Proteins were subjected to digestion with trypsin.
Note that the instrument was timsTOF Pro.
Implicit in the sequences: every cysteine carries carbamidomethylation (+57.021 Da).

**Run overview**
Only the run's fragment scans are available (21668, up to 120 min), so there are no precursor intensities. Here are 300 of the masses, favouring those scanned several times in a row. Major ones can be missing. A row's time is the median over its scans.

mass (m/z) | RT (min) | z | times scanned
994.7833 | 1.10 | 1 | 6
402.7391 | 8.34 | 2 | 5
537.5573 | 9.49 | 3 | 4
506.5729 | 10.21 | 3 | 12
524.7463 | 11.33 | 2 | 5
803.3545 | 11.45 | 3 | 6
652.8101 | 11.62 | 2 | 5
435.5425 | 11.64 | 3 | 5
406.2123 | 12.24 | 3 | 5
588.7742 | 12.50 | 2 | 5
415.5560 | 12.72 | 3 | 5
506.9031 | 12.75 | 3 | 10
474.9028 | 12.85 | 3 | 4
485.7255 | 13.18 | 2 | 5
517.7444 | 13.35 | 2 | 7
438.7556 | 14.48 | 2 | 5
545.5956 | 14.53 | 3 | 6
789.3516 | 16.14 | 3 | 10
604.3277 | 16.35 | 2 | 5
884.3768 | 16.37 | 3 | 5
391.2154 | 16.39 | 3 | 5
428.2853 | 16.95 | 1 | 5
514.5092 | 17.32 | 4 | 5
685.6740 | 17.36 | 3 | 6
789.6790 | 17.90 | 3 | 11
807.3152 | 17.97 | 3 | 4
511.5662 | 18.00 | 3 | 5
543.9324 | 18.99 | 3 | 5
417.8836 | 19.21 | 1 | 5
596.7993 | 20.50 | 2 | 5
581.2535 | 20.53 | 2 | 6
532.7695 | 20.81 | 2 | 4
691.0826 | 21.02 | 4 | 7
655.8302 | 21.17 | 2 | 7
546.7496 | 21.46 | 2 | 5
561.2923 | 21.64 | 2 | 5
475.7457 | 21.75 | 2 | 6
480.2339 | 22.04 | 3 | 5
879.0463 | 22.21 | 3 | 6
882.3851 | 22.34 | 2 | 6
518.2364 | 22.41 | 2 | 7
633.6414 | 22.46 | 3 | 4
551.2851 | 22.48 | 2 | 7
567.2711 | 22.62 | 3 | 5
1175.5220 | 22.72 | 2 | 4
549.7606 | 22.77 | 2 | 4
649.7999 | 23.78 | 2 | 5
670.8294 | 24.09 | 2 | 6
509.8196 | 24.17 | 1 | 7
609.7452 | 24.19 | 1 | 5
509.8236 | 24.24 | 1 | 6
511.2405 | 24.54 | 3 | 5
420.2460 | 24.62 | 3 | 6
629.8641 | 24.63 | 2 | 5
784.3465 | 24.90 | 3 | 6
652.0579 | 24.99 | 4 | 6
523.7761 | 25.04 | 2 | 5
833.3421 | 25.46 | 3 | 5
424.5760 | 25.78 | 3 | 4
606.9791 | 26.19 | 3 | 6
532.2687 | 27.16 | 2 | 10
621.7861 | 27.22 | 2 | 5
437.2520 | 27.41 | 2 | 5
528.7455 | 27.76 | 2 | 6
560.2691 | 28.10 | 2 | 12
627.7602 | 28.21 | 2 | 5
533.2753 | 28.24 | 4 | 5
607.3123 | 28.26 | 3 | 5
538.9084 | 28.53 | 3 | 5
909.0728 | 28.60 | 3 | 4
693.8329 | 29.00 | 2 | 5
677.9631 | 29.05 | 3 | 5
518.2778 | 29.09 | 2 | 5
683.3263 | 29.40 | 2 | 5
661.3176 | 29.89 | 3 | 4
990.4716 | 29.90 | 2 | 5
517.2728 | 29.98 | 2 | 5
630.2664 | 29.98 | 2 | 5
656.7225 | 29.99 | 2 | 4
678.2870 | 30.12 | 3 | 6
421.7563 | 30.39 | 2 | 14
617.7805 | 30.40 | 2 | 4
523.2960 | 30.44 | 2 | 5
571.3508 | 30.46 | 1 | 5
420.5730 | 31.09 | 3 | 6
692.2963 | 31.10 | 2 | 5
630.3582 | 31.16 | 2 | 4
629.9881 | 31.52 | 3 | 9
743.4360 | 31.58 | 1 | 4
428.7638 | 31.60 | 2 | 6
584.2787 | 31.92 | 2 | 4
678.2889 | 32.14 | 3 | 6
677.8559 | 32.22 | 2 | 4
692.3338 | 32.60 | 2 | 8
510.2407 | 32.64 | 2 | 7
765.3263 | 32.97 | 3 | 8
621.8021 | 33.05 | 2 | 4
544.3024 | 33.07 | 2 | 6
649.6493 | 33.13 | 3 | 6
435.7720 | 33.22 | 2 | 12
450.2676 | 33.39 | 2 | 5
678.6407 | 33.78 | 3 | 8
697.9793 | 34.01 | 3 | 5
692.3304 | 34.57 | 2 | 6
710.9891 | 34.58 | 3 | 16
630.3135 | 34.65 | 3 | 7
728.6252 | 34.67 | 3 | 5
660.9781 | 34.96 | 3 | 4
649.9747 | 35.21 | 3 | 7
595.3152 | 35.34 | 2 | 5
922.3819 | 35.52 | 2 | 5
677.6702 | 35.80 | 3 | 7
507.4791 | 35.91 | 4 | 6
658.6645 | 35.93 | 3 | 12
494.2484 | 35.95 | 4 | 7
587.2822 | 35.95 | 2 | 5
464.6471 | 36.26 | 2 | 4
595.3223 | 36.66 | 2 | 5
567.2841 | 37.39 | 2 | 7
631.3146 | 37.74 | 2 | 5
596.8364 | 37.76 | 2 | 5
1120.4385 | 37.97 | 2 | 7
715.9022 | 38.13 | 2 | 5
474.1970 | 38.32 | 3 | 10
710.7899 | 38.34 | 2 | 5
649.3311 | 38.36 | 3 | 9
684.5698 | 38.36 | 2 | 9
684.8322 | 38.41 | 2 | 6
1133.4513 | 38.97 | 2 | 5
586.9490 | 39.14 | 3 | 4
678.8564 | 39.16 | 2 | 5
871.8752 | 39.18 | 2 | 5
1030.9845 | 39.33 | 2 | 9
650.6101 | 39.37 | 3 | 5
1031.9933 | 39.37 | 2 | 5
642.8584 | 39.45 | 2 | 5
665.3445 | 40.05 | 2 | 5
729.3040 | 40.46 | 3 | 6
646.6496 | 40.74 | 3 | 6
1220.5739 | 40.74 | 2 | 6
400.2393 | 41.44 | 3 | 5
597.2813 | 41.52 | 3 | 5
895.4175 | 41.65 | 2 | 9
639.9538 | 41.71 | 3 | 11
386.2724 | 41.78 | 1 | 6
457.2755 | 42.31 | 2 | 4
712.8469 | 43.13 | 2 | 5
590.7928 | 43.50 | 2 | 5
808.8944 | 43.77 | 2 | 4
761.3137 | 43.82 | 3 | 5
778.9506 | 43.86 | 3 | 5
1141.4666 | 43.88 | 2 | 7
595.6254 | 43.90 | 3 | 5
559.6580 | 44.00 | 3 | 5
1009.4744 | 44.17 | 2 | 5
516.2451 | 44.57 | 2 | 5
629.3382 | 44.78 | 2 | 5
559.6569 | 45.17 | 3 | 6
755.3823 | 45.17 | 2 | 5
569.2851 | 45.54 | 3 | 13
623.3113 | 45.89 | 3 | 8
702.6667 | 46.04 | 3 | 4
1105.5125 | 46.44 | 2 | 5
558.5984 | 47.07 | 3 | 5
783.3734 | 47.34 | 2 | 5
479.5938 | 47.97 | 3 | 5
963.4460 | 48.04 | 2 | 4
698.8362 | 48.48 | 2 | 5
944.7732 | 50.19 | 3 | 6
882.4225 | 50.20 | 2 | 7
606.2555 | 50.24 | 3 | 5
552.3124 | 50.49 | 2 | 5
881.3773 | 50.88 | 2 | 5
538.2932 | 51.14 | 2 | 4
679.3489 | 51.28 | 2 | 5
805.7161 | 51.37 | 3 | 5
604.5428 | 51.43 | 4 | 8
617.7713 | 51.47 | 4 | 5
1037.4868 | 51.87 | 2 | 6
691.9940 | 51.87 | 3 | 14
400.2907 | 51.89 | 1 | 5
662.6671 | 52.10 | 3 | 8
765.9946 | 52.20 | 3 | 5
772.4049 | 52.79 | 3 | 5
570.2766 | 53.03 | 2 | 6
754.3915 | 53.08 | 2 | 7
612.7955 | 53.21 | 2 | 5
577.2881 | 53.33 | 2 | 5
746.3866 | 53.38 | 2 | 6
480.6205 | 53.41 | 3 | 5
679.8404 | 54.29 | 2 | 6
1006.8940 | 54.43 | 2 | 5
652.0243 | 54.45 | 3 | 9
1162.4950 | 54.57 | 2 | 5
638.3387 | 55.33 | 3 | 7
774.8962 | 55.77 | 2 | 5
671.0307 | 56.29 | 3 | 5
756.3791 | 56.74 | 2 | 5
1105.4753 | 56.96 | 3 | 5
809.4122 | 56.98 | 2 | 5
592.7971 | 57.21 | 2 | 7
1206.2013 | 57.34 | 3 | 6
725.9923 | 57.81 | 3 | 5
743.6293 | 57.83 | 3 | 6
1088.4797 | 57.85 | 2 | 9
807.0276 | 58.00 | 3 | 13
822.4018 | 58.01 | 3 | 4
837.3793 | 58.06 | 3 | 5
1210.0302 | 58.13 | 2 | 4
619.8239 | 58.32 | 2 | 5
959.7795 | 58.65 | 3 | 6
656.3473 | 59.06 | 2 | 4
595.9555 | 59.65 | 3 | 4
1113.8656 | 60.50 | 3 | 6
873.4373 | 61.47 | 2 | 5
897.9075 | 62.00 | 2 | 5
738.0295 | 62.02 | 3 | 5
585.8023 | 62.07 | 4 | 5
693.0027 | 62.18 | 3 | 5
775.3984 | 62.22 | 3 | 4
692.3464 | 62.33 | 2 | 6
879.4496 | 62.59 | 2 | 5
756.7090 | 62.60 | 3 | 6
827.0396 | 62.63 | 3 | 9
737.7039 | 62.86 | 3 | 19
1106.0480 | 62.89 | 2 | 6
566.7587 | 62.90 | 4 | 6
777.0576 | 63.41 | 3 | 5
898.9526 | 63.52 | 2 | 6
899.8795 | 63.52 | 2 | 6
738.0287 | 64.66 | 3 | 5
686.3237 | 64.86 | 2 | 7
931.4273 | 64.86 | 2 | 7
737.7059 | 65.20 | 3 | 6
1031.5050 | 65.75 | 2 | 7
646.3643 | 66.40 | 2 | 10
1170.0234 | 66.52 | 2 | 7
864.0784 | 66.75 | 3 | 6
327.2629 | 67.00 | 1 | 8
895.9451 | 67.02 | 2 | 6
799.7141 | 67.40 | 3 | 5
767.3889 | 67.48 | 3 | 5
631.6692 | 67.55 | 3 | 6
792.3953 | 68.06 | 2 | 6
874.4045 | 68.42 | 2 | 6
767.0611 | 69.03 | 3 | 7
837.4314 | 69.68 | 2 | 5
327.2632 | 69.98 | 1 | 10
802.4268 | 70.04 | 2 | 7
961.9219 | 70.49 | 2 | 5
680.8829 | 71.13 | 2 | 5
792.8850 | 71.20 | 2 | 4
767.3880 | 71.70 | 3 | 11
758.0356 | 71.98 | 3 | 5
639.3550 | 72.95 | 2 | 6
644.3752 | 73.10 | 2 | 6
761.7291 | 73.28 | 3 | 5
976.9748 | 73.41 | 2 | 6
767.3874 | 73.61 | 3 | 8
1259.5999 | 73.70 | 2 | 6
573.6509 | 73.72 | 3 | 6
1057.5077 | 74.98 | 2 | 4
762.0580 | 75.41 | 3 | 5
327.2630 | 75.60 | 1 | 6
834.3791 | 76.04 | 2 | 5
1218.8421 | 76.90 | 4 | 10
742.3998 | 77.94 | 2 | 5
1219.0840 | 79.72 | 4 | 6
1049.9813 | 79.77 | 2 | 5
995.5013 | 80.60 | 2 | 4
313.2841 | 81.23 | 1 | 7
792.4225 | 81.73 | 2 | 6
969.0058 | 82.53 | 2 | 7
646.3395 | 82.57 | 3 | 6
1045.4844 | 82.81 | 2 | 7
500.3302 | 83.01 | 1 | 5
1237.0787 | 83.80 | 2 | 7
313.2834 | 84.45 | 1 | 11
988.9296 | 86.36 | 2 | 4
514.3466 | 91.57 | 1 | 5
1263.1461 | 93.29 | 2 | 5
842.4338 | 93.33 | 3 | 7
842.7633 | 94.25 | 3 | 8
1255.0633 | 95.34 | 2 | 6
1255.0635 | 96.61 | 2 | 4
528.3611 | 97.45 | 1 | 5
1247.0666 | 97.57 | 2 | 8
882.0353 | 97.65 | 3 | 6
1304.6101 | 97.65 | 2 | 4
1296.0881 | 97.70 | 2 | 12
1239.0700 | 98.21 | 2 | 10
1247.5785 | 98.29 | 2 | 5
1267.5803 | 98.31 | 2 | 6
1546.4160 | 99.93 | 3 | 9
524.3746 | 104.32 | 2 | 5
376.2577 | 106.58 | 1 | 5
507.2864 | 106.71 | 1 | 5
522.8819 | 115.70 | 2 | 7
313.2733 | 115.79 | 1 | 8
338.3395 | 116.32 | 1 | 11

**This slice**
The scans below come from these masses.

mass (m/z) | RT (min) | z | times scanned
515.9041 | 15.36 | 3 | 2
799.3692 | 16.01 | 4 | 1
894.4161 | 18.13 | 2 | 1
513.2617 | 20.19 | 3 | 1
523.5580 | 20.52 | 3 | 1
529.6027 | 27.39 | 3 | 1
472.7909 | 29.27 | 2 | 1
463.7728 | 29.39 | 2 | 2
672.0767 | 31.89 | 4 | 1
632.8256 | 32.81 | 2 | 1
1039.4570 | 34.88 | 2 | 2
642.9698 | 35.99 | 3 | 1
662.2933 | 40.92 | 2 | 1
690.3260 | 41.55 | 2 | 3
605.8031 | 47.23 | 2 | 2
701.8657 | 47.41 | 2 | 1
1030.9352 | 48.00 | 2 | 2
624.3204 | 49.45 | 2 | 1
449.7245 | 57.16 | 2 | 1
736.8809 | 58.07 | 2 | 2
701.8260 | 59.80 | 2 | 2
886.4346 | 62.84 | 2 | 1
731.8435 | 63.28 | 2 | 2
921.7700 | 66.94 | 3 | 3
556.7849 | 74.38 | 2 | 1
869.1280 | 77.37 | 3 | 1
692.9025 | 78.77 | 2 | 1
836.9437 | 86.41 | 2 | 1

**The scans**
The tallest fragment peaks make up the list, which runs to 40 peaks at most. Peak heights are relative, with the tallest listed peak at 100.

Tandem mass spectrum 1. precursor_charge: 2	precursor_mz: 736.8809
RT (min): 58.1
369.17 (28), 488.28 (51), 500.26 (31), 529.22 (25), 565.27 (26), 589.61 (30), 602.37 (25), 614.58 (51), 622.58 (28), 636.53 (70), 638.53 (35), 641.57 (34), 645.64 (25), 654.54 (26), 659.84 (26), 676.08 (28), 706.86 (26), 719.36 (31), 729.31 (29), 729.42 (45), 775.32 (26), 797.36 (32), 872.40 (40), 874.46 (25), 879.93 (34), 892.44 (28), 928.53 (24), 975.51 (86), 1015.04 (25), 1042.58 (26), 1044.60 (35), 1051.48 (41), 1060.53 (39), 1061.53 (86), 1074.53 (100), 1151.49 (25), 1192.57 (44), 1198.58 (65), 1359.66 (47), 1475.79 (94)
Sequence: IGDLTDEQLDVVR
Estimated probability: 0.90
Alternative assignments: nothing close
Fragment annotation: 488.28 (y_4); 500.26 (b_5); 729.42 (y_6); 872.40 (b_8); 1074.53 (y_9); 1359.66 (y_12)

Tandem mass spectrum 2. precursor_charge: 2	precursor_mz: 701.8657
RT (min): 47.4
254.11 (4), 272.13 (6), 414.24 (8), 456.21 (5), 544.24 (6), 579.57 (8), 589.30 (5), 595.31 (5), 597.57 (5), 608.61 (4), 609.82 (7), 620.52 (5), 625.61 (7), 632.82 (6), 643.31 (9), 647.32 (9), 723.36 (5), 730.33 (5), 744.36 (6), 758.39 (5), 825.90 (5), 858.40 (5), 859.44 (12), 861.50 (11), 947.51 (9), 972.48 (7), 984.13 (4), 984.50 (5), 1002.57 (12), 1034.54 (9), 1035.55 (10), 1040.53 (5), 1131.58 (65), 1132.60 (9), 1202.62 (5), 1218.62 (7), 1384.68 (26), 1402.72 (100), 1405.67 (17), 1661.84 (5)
Sequence: SPSPSSPAFIEVGK
Estimated probability: 0.90
Alternative assignments: nothing close
Fragment annotation: 254.11 (b_3-H2O); 272.13 (b_3); 414.24 (y_4-H2O); 456.21 (b_5); 609.82 (y_12++); 858.40 (b_9); 947.51 (y_9); 1034.54 (y_10); 1035.55 (y_10 isotope); 1131.58 (y_11); 1218.62 (y_12); 1402.72 (prec)

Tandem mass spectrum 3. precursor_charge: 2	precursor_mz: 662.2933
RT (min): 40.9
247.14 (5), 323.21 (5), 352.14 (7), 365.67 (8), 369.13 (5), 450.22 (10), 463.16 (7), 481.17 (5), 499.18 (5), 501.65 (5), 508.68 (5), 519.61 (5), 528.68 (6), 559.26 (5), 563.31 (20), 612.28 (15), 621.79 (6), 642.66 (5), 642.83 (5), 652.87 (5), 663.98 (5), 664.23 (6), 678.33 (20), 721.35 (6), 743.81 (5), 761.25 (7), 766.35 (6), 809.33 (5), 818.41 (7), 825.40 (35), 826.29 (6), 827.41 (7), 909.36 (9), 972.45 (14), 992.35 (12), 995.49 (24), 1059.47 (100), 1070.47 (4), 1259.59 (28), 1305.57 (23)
Sequence: TYSM(+15.99)FDLSTSR
Estimated probability: 0.99
Alternative assignments: nothing close
Fragment annotation: 352.14 (b_3); 450.22 (y_4); 481.17 (b_4-H2O); 499.18 (b_4); 563.31 (y_5); 678.33 (y_6); 825.40 (y_7); 972.45 (y_8); 1059.47 (y_9)

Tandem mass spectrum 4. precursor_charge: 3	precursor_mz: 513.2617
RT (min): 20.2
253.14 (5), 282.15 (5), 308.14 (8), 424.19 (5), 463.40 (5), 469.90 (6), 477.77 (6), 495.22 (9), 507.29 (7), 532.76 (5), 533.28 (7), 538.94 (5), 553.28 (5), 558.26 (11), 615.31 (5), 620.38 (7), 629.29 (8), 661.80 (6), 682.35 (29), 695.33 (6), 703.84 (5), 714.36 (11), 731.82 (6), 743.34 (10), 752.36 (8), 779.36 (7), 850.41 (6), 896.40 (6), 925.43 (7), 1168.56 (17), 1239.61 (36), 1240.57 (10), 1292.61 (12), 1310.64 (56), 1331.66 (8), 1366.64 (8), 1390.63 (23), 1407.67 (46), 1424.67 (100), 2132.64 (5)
Sequence: INAASRQN(+0.98)GLSYSR
Estimated probability: 0.50
Alternative assignments: INAASRQ(+0.98)NGLSYSR [0.05]
Fragment annotation under the best match: 495.22 (y_4-NH3); 532.76 (y_9-NH3++); 682.35 (y_6); 703.84 (y_13-H2O++); 779.36 (y_7-H2O); 925.43 (y_8); 1168.56 (y_10); 1239.61 (y_11); 1292.61 (y_12-H2O); 1310.64 (y_12); 1407.67 (y_13-NH3); 1424.67 (y_13)

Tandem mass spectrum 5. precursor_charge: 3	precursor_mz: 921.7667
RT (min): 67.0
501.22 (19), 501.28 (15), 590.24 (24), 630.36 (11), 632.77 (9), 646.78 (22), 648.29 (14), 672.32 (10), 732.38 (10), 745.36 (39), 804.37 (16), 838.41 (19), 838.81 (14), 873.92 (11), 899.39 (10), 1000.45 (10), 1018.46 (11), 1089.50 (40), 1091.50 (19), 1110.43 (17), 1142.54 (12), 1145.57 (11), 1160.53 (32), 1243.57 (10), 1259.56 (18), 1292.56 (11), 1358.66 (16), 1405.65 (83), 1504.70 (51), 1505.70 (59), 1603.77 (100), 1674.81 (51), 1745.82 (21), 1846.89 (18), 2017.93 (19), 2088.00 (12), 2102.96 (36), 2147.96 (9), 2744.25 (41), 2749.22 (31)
Sequence: NMITGAAQM(+31.99)DGGILVVAATDGPM(+15.99)PQTR
Estimated probability: 0.25
Alternative assignments: NM(+31.99)ITGAAQMDGGILVVAATDGPM(+15.99)PQTR [0.15]
Fragment annotation under the best match: 501.22 (y_9-NH3++); 501.28 (y_4); 745.36 (y_6); 899.39 (y_8-H2O); 1000.45 (y_9-H2O); 1018.46 (y_9); 1089.50 (y_10); 1142.54 (y_11-H2O); 1160.53 (y_11); 1292.56 (b_13); 1358.66 (y_13); 1405.65 (b_14); 1504.70 (b_15); 1505.70 (b_15 isotope); 1603.77 (b_16); 1674.81 (b_17); 1745.82 (b_18); 1846.89 (b_19); 2088.00 (y_20-NH3)

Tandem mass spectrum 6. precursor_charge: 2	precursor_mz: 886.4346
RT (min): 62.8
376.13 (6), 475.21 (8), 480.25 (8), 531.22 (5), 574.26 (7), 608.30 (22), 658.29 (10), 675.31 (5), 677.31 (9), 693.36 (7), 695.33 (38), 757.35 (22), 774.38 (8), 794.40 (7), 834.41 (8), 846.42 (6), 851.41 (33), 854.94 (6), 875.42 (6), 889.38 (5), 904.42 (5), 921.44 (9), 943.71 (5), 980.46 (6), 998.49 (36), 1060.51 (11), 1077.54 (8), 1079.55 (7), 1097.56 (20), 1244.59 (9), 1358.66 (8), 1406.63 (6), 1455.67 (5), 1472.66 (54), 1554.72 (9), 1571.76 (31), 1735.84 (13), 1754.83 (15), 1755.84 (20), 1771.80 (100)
Sequence: SLVNNM(+15.99)VFGVSQGFEK
Estimated probability: 0.99
Alternative assignments: nothing close
Fragment annotation: 376.13 (internal NNM(+15.99)); 480.25 (y_4); 608.30 (y_5); 658.29 (b_6-NH3); 675.31 (b_6); 695.33 (y_6); 757.35 (b_7-NH3); 774.38 (b_7); 794.40 (y_7); 834.41 (y_8-NH3); 851.41 (y_8); 904.42 (b_8-NH3); 921.44 (b_8); 998.49 (y_9); 1060.51 (b_10-NH3); 1077.54 (b_10); 1079.55 (y_10-H2O); 1097.56 (y_10); 1244.59 (y_11); 1358.66 (y_12); 1455.67 (y_13-NH3); 1472.66 (y_13); 1554.72 (y_14-NH3); 1571.76 (y_14)

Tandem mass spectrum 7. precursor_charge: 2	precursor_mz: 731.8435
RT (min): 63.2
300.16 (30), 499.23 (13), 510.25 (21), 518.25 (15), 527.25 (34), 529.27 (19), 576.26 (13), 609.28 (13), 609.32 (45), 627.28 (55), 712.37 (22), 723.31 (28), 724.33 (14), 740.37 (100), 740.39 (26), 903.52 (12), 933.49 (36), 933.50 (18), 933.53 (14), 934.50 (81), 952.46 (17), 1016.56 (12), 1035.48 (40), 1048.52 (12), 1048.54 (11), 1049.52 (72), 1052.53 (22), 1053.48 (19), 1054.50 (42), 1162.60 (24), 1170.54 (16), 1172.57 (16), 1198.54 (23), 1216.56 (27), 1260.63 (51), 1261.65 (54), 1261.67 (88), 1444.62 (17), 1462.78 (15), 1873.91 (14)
Sequence: HVFDQLPDTYVE
Estimated probability: 0.99
Alternative assignments: nothing close
Fragment annotation: 499.23 (b_4); 518.25 (b_9-H2O++); 527.25 (b_9++); 576.26 (internal PDTYV); 609.28 (b_5-H2O); 627.28 (b_5); 723.31 (y_6); 740.37 (b_6); 952.46 (b_8); 1035.48 (b_9-H2O); 1198.54 (b_10-H2O); 1216.56 (b_10)

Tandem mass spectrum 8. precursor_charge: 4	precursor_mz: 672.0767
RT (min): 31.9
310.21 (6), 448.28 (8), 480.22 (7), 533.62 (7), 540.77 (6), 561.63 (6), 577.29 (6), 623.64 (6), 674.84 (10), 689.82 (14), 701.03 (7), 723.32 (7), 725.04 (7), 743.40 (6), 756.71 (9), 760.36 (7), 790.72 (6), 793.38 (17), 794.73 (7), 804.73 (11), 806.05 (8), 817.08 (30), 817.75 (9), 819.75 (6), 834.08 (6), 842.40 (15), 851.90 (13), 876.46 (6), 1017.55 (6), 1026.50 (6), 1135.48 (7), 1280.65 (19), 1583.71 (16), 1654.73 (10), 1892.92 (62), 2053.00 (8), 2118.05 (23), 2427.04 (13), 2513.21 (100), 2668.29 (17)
Sequence: TATFM(+15.99)PKPIVGDNGSGM(+15.99)HVHQSLTK
Estimated probability: 0.90
Alternative assignments: nothing close
Fragment annotation: 310.21 (internal PIV); 448.28 (y_4); 577.29 (y_10++); 804.73 (y_22+++); 1583.71 (y_15); 1892.92 (y_18); 2118.05 (y_20); 2513.21 (y_23)

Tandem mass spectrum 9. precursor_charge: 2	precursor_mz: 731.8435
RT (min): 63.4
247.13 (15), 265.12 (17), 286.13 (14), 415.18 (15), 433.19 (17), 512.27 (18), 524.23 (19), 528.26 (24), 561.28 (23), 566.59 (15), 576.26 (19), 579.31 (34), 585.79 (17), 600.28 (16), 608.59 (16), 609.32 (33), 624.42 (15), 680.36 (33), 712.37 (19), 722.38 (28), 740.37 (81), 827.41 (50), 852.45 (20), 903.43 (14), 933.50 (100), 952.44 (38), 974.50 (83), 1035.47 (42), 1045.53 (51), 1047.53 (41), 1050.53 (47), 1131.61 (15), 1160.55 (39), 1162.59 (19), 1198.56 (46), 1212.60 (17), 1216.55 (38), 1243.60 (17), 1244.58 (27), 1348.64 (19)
The same precursor as scan 7 and at about the same time. Shared peaks include that scan's b_6, b_8 and b_10.
Sequence: HVFDQLPDTYVE
Estimated probability: 0.90
Alternative assignments: nothing close
Fragment annotation: 247.13 (y_2); 576.26 (internal PDTYV); 600.28 (b_10-NH3++); 712.37 (a_6); 740.37 (b_6); 952.44 (b_8); 1035.47 (b_9-H2O); 1198.56 (b_10-H2O); 1216.55 (b_10)

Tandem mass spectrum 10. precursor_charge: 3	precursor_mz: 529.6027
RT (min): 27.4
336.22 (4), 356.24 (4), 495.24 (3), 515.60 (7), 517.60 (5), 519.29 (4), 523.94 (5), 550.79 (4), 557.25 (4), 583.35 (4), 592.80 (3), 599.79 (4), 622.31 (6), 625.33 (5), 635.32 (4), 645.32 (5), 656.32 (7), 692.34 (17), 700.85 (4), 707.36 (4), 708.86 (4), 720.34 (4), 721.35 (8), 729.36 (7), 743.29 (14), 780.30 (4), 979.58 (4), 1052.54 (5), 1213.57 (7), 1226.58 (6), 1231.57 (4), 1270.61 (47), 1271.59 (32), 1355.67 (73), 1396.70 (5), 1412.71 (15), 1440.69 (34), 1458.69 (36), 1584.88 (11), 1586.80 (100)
Sequence: TLTRRDCFYGIGK
Estimated probability: 0.70
Alternative assignments: nothing close
Fragment annotation: 523.94 (prec-NH3+++); 692.34 (b_11++); 1213.57 (b_9); 1270.61 (b_10); 1355.67 (y_11-NH3); 1412.71 (a_12); 1440.69 (b_12)

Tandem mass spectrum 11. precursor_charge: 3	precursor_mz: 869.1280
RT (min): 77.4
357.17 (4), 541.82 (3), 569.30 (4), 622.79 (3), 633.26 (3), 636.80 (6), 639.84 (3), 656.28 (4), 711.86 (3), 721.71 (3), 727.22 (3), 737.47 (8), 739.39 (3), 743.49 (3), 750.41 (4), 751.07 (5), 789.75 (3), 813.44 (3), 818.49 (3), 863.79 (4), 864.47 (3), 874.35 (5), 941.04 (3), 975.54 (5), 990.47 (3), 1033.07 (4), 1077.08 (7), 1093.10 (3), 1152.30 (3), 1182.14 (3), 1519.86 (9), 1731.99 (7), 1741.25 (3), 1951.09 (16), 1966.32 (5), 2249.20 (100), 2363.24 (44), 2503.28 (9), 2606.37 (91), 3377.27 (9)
Sequence: LENPSDAM(+15.99)VLPEVISKEPLGPVVR
Estimated probability: 0.90
Alternative assignments: nothing close
Fragment annotation: 357.17 (b_3); 656.28 (b_6); 737.47 (y_7); 750.41 (y_21+++); 874.35 (b_8); 975.54 (y_18++); 1033.07 (y_19++); 1182.14 (y_22++); 1519.86 (y_14); 1731.99 (y_16); 2249.20 (y_21); 2363.24 (y_22)

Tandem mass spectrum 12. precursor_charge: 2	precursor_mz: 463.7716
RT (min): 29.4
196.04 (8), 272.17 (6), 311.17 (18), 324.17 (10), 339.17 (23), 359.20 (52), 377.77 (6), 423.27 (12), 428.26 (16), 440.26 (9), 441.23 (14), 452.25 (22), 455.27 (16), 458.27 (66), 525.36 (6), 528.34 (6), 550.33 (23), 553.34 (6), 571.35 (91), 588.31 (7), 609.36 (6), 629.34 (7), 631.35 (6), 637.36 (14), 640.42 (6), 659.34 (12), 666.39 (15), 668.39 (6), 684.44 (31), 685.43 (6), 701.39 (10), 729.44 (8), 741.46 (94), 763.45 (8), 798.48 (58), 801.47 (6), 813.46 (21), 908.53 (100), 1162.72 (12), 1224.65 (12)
Sequence: QGGLLVSPR
Estimated probability: 0.99
Alternative assignments: nothing close
Fragment annotation: 339.17 (b_4-NH3); 359.20 (y_3); 440.26 (y_4-H2O); 452.25 (b_5-NH3); 458.27 (y_4); 550.33 (b_6-H2O); 553.34 (y_5-H2O); 571.35 (y_5); 637.36 (b_7-H2O); 684.44 (y_6); 741.46 (y_7); 798.48 (y_8)

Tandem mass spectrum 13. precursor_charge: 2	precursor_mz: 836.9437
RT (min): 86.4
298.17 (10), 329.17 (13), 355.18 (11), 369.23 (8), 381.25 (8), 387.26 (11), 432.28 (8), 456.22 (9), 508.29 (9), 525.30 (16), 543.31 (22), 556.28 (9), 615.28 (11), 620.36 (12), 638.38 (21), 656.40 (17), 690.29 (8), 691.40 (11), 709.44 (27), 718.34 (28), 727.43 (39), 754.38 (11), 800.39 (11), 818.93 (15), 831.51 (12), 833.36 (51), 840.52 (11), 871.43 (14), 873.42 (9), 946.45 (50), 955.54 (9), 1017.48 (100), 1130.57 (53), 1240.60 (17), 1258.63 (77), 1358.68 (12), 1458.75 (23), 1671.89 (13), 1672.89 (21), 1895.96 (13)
Sequence: ITTVQLAIDYVTAHQ
Estimated probability: 0.99
Alternative assignments: nothing close
Fragment annotation: 298.17 (b_3-H2O); 456.22 (y_4); 525.30 (b_5-H2O); 543.31 (b_5); 638.38 (b_6-H2O); 656.40 (b_6); 718.34 (y_6); 727.43 (b_7); 833.36 (y_7); 840.52 (b_8); 946.45 (y_8); 955.54 (b_9); 1017.48 (y_9); 1130.57 (y_10); 1258.63 (y_11); 1458.75 (y_13)

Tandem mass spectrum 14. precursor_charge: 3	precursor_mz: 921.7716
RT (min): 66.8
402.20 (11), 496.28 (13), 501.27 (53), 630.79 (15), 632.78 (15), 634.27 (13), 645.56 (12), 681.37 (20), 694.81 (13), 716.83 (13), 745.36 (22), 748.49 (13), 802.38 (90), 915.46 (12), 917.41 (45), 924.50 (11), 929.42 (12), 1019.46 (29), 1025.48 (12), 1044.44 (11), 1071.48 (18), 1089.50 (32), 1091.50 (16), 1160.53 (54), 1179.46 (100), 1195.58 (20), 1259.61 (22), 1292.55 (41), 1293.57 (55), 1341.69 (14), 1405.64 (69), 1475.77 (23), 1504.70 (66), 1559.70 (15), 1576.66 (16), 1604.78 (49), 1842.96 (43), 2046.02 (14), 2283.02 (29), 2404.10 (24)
Sequence: NMITGAAQM(+31.99)DGGILVVAATDGPM(+15.99)PQTR
Estimated probability: 0.25
Alternative assignments: NM(+31.99)ITGAAQMDGGILVVAATDGPM(+15.99)PQTR [0.10]
Fragment annotation under the best match: 501.27 (y_4); 745.36 (y_6); 802.38 (y_7); 917.41 (y_8); 1071.48 (y_10-H2O); 1089.50 (y_10); 1160.53 (y_11); 1179.46 (b_12); 1259.61 (y_12); 1292.55 (b_13); 1405.64 (b_14); 1504.70 (b_15)

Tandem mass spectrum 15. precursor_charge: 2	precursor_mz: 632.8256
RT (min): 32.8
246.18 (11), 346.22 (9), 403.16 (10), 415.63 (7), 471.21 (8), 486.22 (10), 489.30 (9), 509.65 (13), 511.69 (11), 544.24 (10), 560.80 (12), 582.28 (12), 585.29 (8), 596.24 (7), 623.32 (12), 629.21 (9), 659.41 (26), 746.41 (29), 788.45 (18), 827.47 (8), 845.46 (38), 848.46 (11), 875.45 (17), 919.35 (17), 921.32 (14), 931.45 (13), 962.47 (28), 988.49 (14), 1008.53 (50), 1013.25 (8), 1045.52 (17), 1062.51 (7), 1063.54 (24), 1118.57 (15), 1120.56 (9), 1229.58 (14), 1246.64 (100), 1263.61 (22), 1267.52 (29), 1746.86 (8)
Sequence: QQYGEGLATAVK
Estimated probability: 0.99
Alternative assignments: nothing close
Fragment annotation: 246.18 (y_2); 403.16 (b_3-NH3); 489.30 (y_5); 659.41 (y_7); 788.45 (y_8); 827.47 (y_9-H2O); 845.46 (y_9); 1008.53 (y_10); 1118.57 (b_11)

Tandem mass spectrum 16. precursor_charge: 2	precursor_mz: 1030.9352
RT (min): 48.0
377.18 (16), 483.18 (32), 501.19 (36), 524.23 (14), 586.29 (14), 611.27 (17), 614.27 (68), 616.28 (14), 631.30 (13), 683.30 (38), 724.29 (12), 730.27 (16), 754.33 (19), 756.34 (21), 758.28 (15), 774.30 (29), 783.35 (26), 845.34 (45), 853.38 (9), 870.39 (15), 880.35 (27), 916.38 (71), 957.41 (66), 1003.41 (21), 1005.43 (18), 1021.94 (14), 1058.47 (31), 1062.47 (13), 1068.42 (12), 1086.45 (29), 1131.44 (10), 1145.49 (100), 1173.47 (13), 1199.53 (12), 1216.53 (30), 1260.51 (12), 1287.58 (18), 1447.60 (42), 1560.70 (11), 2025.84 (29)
Sequence: (-17.03)-QSTSNICAASTSSTASFDSR
Estimated probability: 0.99
Alternative assignments: nothing close
Fragment annotation: 377.18 (y_3); 483.18 (b_5-H2O); 501.19 (b_5); 524.23 (y_4); 611.27 (y_5); 614.27 (b_6); 774.30 (b_7); 783.35 (y_7); 845.34 (b_8); 870.39 (y_8); 916.38 (b_9); 957.41 (y_9); 1003.41 (b_10); 1021.94 (prec-H2O++); 1058.47 (y_10); 1086.45 (b_11-H2O); 1145.49 (y_11); 1173.47 (b_12-H2O); 1216.53 (y_12); 1260.51 (b_13-H2O); 1287.58 (y_13); 1447.60 (y_14); 1560.70 (y_15)

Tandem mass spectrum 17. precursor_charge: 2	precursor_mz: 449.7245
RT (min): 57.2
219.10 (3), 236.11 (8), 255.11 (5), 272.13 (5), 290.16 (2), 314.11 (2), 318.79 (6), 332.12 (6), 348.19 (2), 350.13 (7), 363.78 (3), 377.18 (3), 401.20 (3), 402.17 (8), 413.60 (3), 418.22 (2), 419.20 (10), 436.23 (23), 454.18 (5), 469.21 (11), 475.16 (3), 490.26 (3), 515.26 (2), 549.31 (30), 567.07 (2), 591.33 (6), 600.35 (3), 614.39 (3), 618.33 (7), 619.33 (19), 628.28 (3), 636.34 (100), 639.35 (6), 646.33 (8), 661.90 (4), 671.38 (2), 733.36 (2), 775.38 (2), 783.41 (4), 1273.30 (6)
Sequence: DFSLFNR
Estimated probability: 0.98
Alternative assignments: nothing close
Fragment annotation: 332.12 (b_3-H2O); 348.19 (internal FSL); 350.13 (b_3); 419.20 (y_3-NH3); 436.23 (y_3); 549.31 (y_4); 618.33 (y_5-H2O); 636.34 (y_5); 783.41 (y_6)

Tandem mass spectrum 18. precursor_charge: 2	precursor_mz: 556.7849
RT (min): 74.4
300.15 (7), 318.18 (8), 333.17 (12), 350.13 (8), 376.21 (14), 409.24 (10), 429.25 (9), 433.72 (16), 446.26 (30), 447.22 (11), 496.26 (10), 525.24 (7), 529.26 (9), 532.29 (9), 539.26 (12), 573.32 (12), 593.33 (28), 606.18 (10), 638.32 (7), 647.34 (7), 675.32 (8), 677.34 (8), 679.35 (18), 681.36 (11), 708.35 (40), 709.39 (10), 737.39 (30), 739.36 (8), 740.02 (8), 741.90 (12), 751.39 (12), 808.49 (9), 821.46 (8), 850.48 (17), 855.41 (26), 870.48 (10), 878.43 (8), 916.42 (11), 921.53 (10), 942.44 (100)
Sequence: GLSFDFLADK
Estimated probability: 0.99
Alternative assignments: nothing close
Fragment annotation: 300.15 (internal LAD); 333.17 (y_3); 350.13 (internal SFD); 446.26 (y_4); 447.22 (internal DFLA); 593.33 (y_5); 708.35 (y_6); 855.41 (y_7); 942.44 (y_8)

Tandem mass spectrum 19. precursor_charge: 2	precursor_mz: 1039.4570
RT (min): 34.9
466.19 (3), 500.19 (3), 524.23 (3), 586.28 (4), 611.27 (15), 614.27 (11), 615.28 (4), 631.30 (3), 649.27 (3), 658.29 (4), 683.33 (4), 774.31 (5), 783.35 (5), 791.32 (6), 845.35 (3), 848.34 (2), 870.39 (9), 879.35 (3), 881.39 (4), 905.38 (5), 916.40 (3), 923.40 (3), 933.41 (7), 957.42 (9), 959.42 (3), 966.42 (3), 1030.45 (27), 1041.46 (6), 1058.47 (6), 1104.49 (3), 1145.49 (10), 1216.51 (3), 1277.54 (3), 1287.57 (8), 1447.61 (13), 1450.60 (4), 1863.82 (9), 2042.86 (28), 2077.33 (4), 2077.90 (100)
Relative to scan 16, this peptide measures about 17.04 Da heavier. Shared peaks include scan 16's y_7, y_8, y_9, y_10, y_11, y_12, y_13 and y_14. Shifted by that mass: that scan's b_6 to 631.30, b_9 to 933.41.
Sequence: QSTSNICAASTSSTASFDSR
Estimated probability: 0.90
Alternative assignments: nothing close
Fragment annotation: 524.23 (y_4); 611.27 (y_5); 614.27 (b_6-NH3); 631.30 (b_6); 774.31 (b_7-NH3); 783.35 (y_7); 791.32 (b_7); 845.35 (b_8-NH3); 870.39 (y_8); 881.39 (y_17++); 916.40 (b_9-NH3); 923.40 (y_18-NH3++); 933.41 (b_9); 957.42 (y_9); 966.42 (y_19-H2O++); 1030.45 (prec-H2O++); 1041.46 (y_10-NH3); 1058.47 (y_10); 1145.49 (y_11); 1216.51 (y_12); 1277.54 (b_13-H2O); 1287.57 (y_13); 1447.61 (y_14); 1450.60 (b_15-NH3); 2077.90 (prec)

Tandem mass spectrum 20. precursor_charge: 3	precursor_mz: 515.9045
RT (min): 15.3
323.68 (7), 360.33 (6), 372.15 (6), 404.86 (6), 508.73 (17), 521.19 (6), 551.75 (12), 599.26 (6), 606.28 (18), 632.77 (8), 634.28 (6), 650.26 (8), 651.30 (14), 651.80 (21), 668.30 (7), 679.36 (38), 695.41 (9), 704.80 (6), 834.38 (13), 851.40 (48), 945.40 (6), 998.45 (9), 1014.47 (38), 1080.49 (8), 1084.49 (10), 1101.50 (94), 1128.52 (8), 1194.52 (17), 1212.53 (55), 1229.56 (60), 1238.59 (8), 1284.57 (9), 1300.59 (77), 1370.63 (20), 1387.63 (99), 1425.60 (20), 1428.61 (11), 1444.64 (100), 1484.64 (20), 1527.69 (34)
Sequence: TGSAQSYGDFNSRR
Estimated probability: 0.99
Alternative assignments: nothing close
Fragment annotation: 606.28 (y_10-H2O++); 679.36 (y_5); 834.38 (y_7-NH3); 851.40 (y_7); 1014.47 (y_8); 1101.50 (y_9); 1212.53 (y_10-NH3); 1229.56 (y_10); 1300.59 (y_11); 1387.63 (y_12); 1444.64 (y_13)

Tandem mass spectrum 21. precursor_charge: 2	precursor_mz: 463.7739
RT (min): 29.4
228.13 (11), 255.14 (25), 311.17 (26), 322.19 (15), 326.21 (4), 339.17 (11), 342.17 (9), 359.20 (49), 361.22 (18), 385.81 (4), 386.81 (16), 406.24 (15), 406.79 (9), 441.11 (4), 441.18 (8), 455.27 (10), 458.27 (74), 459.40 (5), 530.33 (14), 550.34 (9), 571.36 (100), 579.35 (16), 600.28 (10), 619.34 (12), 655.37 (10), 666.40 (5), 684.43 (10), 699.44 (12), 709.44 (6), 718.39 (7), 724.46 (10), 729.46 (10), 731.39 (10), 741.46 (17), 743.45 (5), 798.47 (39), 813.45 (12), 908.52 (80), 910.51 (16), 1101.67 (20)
The same precursor as scan 12 and at about the same time. Recurring here: scan 12's y_3, y_4, y_5, y_6, y_7 and y_8.
Sequence: QGGLLVSPR
Estimated probability: 0.99
Alternative assignments: nothing close
Fragment annotation: 255.14 (y_2-NH3); 339.17 (b_4-NH3); 342.17 (y_3-NH3); 359.20 (y_3); 458.27 (y_4); 550.34 (b_6-H2O); 571.36 (y_5); 655.37 (b_7); 684.43 (y_6); 741.46 (y_7); 798.47 (y_8)

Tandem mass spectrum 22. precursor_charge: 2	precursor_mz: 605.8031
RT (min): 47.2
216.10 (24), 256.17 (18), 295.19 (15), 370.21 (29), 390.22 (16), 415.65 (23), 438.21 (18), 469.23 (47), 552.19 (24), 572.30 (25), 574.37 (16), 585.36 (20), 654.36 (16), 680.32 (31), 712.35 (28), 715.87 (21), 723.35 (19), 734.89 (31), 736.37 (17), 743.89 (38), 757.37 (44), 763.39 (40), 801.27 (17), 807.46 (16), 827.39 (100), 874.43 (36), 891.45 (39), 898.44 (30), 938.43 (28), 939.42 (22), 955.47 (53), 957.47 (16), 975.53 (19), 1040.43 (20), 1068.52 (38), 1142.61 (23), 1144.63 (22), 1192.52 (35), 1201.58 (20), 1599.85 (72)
Sequence: AAIQFM(+15.99)LDSAK
Estimated probability: 0.90
Alternative assignments: nothing close
Fragment annotation: 256.17 (b_3); 469.23 (y_8-H2O++); 680.32 (y_6); 763.39 (y_7-CH4SO); 827.39 (y_7); 891.45 (y_8-CH4SO); 938.43 (y_8-NH3); 955.47 (y_8); 1068.52 (y_9)

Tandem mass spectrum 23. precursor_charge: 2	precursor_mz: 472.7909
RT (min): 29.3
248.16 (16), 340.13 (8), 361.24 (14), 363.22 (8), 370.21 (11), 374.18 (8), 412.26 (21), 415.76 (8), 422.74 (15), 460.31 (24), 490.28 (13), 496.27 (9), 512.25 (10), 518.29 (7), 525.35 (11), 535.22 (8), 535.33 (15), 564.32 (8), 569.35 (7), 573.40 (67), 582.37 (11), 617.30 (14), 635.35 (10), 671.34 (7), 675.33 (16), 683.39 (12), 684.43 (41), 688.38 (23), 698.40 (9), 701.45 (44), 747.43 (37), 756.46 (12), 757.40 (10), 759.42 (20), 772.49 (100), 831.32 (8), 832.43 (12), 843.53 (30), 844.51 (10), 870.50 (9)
Sequence: TAAQLVLTK
Estimated probability: 0.99
Alternative assignments: nothing close
Fragment annotation: 248.16 (y_2); 361.24 (y_3); 412.26 (internal AQLV); 460.31 (y_4); 573.40 (y_5); 684.43 (y_6-NH3); 701.45 (y_6); 772.49 (y_7); 843.53 (y_8)

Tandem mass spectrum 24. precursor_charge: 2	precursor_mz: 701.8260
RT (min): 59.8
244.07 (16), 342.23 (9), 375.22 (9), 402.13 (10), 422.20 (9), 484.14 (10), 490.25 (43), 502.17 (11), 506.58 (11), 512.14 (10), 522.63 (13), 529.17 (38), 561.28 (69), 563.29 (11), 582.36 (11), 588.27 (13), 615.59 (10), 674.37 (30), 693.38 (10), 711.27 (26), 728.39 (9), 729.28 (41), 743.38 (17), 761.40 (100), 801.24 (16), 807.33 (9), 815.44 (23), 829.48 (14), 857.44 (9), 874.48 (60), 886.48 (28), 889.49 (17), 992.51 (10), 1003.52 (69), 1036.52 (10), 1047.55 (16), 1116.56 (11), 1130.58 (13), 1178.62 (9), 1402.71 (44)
Sequence: (-17.03)-QCQELSIADVEK
Estimated probability: 0.99
Alternative assignments: nothing close
Fragment annotation: 244.07 (a_2); 375.22 (y_3); 490.25 (y_4); 512.14 (b_4-NH3); 529.17 (b_4); 561.28 (y_5); 674.37 (y_6); 711.27 (b_6-H2O); 729.28 (b_6); 743.38 (y_7-H2O); 761.40 (y_7); 874.48 (y_8); 1003.52 (y_9)

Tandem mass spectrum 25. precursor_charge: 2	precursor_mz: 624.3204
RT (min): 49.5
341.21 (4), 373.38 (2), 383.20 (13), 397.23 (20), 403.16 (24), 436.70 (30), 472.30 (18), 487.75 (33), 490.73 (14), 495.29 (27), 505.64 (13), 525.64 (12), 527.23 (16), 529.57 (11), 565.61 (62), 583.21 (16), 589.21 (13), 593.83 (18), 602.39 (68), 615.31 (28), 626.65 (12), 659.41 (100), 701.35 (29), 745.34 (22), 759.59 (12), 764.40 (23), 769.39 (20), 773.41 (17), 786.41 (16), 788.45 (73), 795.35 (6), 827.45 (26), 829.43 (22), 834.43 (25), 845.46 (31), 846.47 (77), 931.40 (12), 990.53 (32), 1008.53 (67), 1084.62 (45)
Against scan 15, this peptide measures about 17.01 Da lighter. Recurring here: that scan's y_7, y_8, y_9 and y_10.
Sequence: (-17.03)-QQYGEGLATAVK
Estimated probability: 0.99
Alternative assignments: nothing close
Fragment annotation: 403.16 (b_3); 589.21 (b_5); 602.39 (y_6); 615.31 (prec-H2O++); 659.41 (y_7); 788.45 (y_8); 827.45 (y_9-H2O); 845.46 (y_9); 931.40 (b_9); 990.53 (y_10-H2O); 1008.53 (y_10)

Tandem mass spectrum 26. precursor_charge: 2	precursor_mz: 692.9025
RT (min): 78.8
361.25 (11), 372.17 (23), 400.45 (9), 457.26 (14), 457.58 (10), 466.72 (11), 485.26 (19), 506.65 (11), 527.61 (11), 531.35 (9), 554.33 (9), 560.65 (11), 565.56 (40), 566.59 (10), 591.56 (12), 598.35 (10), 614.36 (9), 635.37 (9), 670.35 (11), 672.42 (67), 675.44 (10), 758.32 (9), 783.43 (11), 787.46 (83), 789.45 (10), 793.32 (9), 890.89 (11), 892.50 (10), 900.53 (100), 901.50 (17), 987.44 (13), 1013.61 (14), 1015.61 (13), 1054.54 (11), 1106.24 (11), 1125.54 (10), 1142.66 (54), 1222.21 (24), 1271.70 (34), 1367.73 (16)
Sequence: LEEILDPLTLTK
Estimated probability: 0.99
Alternative assignments: nothing close
Fragment annotation: 372.17 (b_3); 457.26 (a_4); 485.26 (b_4); 598.35 (b_5); 672.42 (y_6); 787.46 (y_7); 900.53 (y_8); 1013.61 (y_9); 1142.66 (y_10); 1271.70 (y_11)

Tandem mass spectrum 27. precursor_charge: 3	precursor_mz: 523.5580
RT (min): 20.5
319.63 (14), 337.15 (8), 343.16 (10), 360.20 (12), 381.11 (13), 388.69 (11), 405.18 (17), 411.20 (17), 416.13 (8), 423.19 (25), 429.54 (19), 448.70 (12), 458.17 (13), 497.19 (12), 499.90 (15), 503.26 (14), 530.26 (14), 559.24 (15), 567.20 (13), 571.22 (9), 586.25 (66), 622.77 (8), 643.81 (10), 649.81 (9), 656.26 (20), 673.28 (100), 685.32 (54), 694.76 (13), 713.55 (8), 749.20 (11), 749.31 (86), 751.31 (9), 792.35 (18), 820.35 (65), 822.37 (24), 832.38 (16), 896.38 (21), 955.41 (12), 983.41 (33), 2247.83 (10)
Sequence: TREGNDFYYEM(+15.99)K
Estimated probability: 0.90
Alternative assignments: nothing close
Fragment annotation: 337.15 (b_6++); 405.18 (y_3-H2O); 423.19 (y_3); 448.70 (y_6++); 586.25 (y_4); 656.26 (y_10++); 673.28 (b_6); 685.32 (y_5-CH4SO); 749.31 (y_5); 820.35 (b_7); 832.38 (y_6-CH4SO); 896.38 (y_6); 955.41 (a_8); 983.41 (b_8)

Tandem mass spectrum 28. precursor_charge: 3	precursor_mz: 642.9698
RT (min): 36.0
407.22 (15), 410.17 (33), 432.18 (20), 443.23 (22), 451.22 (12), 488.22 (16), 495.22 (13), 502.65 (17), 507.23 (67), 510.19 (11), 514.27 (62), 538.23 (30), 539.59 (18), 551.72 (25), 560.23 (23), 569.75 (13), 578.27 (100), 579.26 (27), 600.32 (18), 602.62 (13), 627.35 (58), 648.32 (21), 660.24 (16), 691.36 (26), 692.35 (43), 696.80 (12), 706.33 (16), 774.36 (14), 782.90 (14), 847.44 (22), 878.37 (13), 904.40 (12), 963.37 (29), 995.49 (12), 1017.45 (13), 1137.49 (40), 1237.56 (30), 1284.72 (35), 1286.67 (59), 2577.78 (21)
Sequence: VYM(+15.99)QPASEGTGVIAGGAM(+15.99)R
Estimated probability: 0.90
Alternative assignments: nothing close
Fragment annotation: 410.17 (b_3); 507.23 (y_5); 538.23 (b_4); 578.27 (y_6); 691.36 (y_7); 706.33 (b_6); 847.44 (y_9); 904.40 (b_8-H2O); 1137.49 (b_11)

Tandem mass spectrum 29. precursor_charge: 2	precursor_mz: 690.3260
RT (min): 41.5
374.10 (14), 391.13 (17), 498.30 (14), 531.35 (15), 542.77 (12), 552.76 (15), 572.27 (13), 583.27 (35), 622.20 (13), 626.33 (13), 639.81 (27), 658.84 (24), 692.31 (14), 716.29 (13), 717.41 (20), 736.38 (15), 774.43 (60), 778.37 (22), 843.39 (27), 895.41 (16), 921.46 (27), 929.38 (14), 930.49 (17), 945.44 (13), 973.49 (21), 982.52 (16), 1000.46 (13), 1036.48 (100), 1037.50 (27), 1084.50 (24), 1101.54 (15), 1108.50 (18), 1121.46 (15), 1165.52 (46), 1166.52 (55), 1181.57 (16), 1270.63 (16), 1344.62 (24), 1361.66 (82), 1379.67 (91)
Sequence: TLEDM(+15.99)GADSIAIK
Estimated probability: 0.90
Alternative assignments: nothing close
Fragment annotation: 391.13 (internal DM(+15.99)GA); 531.35 (y_5); 583.27 (y_11++); 639.81 (y_12++); 716.29 (b_7-H2O); 717.41 (y_7); 774.43 (y_8); 921.46 (y_9); 1036.48 (y_10); 1165.52 (y_11); 1166.52 (y_11 isotope); 1379.67 (prec)

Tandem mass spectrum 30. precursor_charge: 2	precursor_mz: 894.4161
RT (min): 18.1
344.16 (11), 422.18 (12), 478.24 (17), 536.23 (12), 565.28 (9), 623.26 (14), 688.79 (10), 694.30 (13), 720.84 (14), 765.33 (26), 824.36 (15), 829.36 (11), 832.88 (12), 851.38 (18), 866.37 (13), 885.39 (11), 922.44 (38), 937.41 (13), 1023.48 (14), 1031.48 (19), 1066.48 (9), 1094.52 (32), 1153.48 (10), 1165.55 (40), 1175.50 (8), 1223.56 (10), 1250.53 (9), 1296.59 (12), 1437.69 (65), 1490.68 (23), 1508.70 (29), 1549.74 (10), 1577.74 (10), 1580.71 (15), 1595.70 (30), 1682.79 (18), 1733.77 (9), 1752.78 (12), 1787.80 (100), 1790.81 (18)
Sequence: SRAYSASQATAASNAASSS
Estimated probability: 0.99
Alternative assignments: nothing close
Fragment annotation: 422.18 (y_5); 478.24 (b_4); 536.23 (y_6); 565.28 (b_5); 623.26 (y_7); 694.30 (y_8); 765.33 (y_9); 832.88 (b_18-H2O++); 866.37 (y_10); 922.44 (b_9); 937.41 (y_11); 1023.48 (b_10); 1094.52 (b_11); 1165.55 (b_12); 1223.56 (y_14); 1437.69 (b_15); 1490.68 (b_16-H2O); 1508.70 (b_16); 1577.74 (b_17-H2O); 1682.79 (b_18); 1787.80 (prec)

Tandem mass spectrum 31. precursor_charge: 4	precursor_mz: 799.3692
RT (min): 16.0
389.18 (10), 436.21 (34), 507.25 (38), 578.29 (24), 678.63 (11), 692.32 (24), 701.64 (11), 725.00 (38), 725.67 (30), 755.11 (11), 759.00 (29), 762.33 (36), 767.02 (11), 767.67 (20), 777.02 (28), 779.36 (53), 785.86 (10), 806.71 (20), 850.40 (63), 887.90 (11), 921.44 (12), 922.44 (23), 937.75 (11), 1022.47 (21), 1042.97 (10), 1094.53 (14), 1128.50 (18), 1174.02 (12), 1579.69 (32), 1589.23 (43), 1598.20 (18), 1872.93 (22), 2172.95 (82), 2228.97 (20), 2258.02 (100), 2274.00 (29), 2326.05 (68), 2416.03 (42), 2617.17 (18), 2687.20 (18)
Sequence: AASTSGASSSSRSNSRAYSASQATAASNAASSSR
Estimated probability: 0.60
Alternative assignments: nothing close
Fragment annotation: 436.21 (y_4); 507.25 (y_5); 578.29 (y_6); 692.32 (y_7); 725.00 (b_23+++); 762.33 (y_8-NH3); 779.36 (y_8); 850.40 (y_9); 921.44 (y_10); 1022.47 (y_11); 1042.97 (b_22-NH3++); 1128.50 (b_24-H2O++); 2172.95 (b_23); 2274.00 (b_24); 2617.17 (b_28)

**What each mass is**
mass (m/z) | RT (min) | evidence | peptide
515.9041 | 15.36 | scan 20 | TGSAQSYGDFNSRR
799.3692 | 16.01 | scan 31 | AASTSGASSSSRSNSRAYSASQATAASNAASSSR (uncertain)
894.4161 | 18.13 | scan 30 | SRAYSASQATAASNAASSS
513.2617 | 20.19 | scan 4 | INAASRQN(+0.98)GLSYSR (uncertain)
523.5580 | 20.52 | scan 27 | TREGNDFYYEM(+15.99)K
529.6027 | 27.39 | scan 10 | TLTRRDCFYGIGK (uncertain)
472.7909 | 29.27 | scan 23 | TAAQLVLTK
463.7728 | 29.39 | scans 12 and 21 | QGGLLVSPR
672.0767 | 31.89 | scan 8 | TATFM(+15.99)PKPIVGDNGSGM(+15.99)HVHQSLTK
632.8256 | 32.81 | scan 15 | QQYGEGLATAVK
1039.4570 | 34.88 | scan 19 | QSTSNICAASTSSTASFDSR
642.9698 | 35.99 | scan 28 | VYM(+15.99)QPASEGTGVIAGGAM(+15.99)R
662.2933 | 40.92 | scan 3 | TYSM(+15.99)FDLSTSR
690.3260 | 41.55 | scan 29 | TLEDM(+15.99)GADSIAIK
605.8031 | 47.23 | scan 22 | AAIQFM(+15.99)LDSAK
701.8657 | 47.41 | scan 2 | SPSPSSPAFIEVGK
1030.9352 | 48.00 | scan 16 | (-17.03)-QSTSNICAASTSSTASFDSR
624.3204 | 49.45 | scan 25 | (-17.03)-QQYGEGLATAVK
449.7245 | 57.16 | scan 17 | DFSLFNR
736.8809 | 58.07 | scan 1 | IGDLTDEQLDVVR
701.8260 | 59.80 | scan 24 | (-17.03)-QCQELSIADVEK
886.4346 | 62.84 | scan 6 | SLVNNM(+15.99)VFGVSQGFEK
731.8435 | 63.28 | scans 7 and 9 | HVFDQLPDTYVE
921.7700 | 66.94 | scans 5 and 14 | NMITGAAQM(+31.99)DGGILVVAATDGPM(+15.99)PQTR (only a guess)
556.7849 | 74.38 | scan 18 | GLSFDFLADK
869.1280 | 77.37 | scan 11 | LENPSDAM(+15.99)VLPEVISKEPLGPVVR
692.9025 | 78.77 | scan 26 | LEEILDPLTLTK
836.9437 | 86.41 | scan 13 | ITTVQLAIDYVTAHQ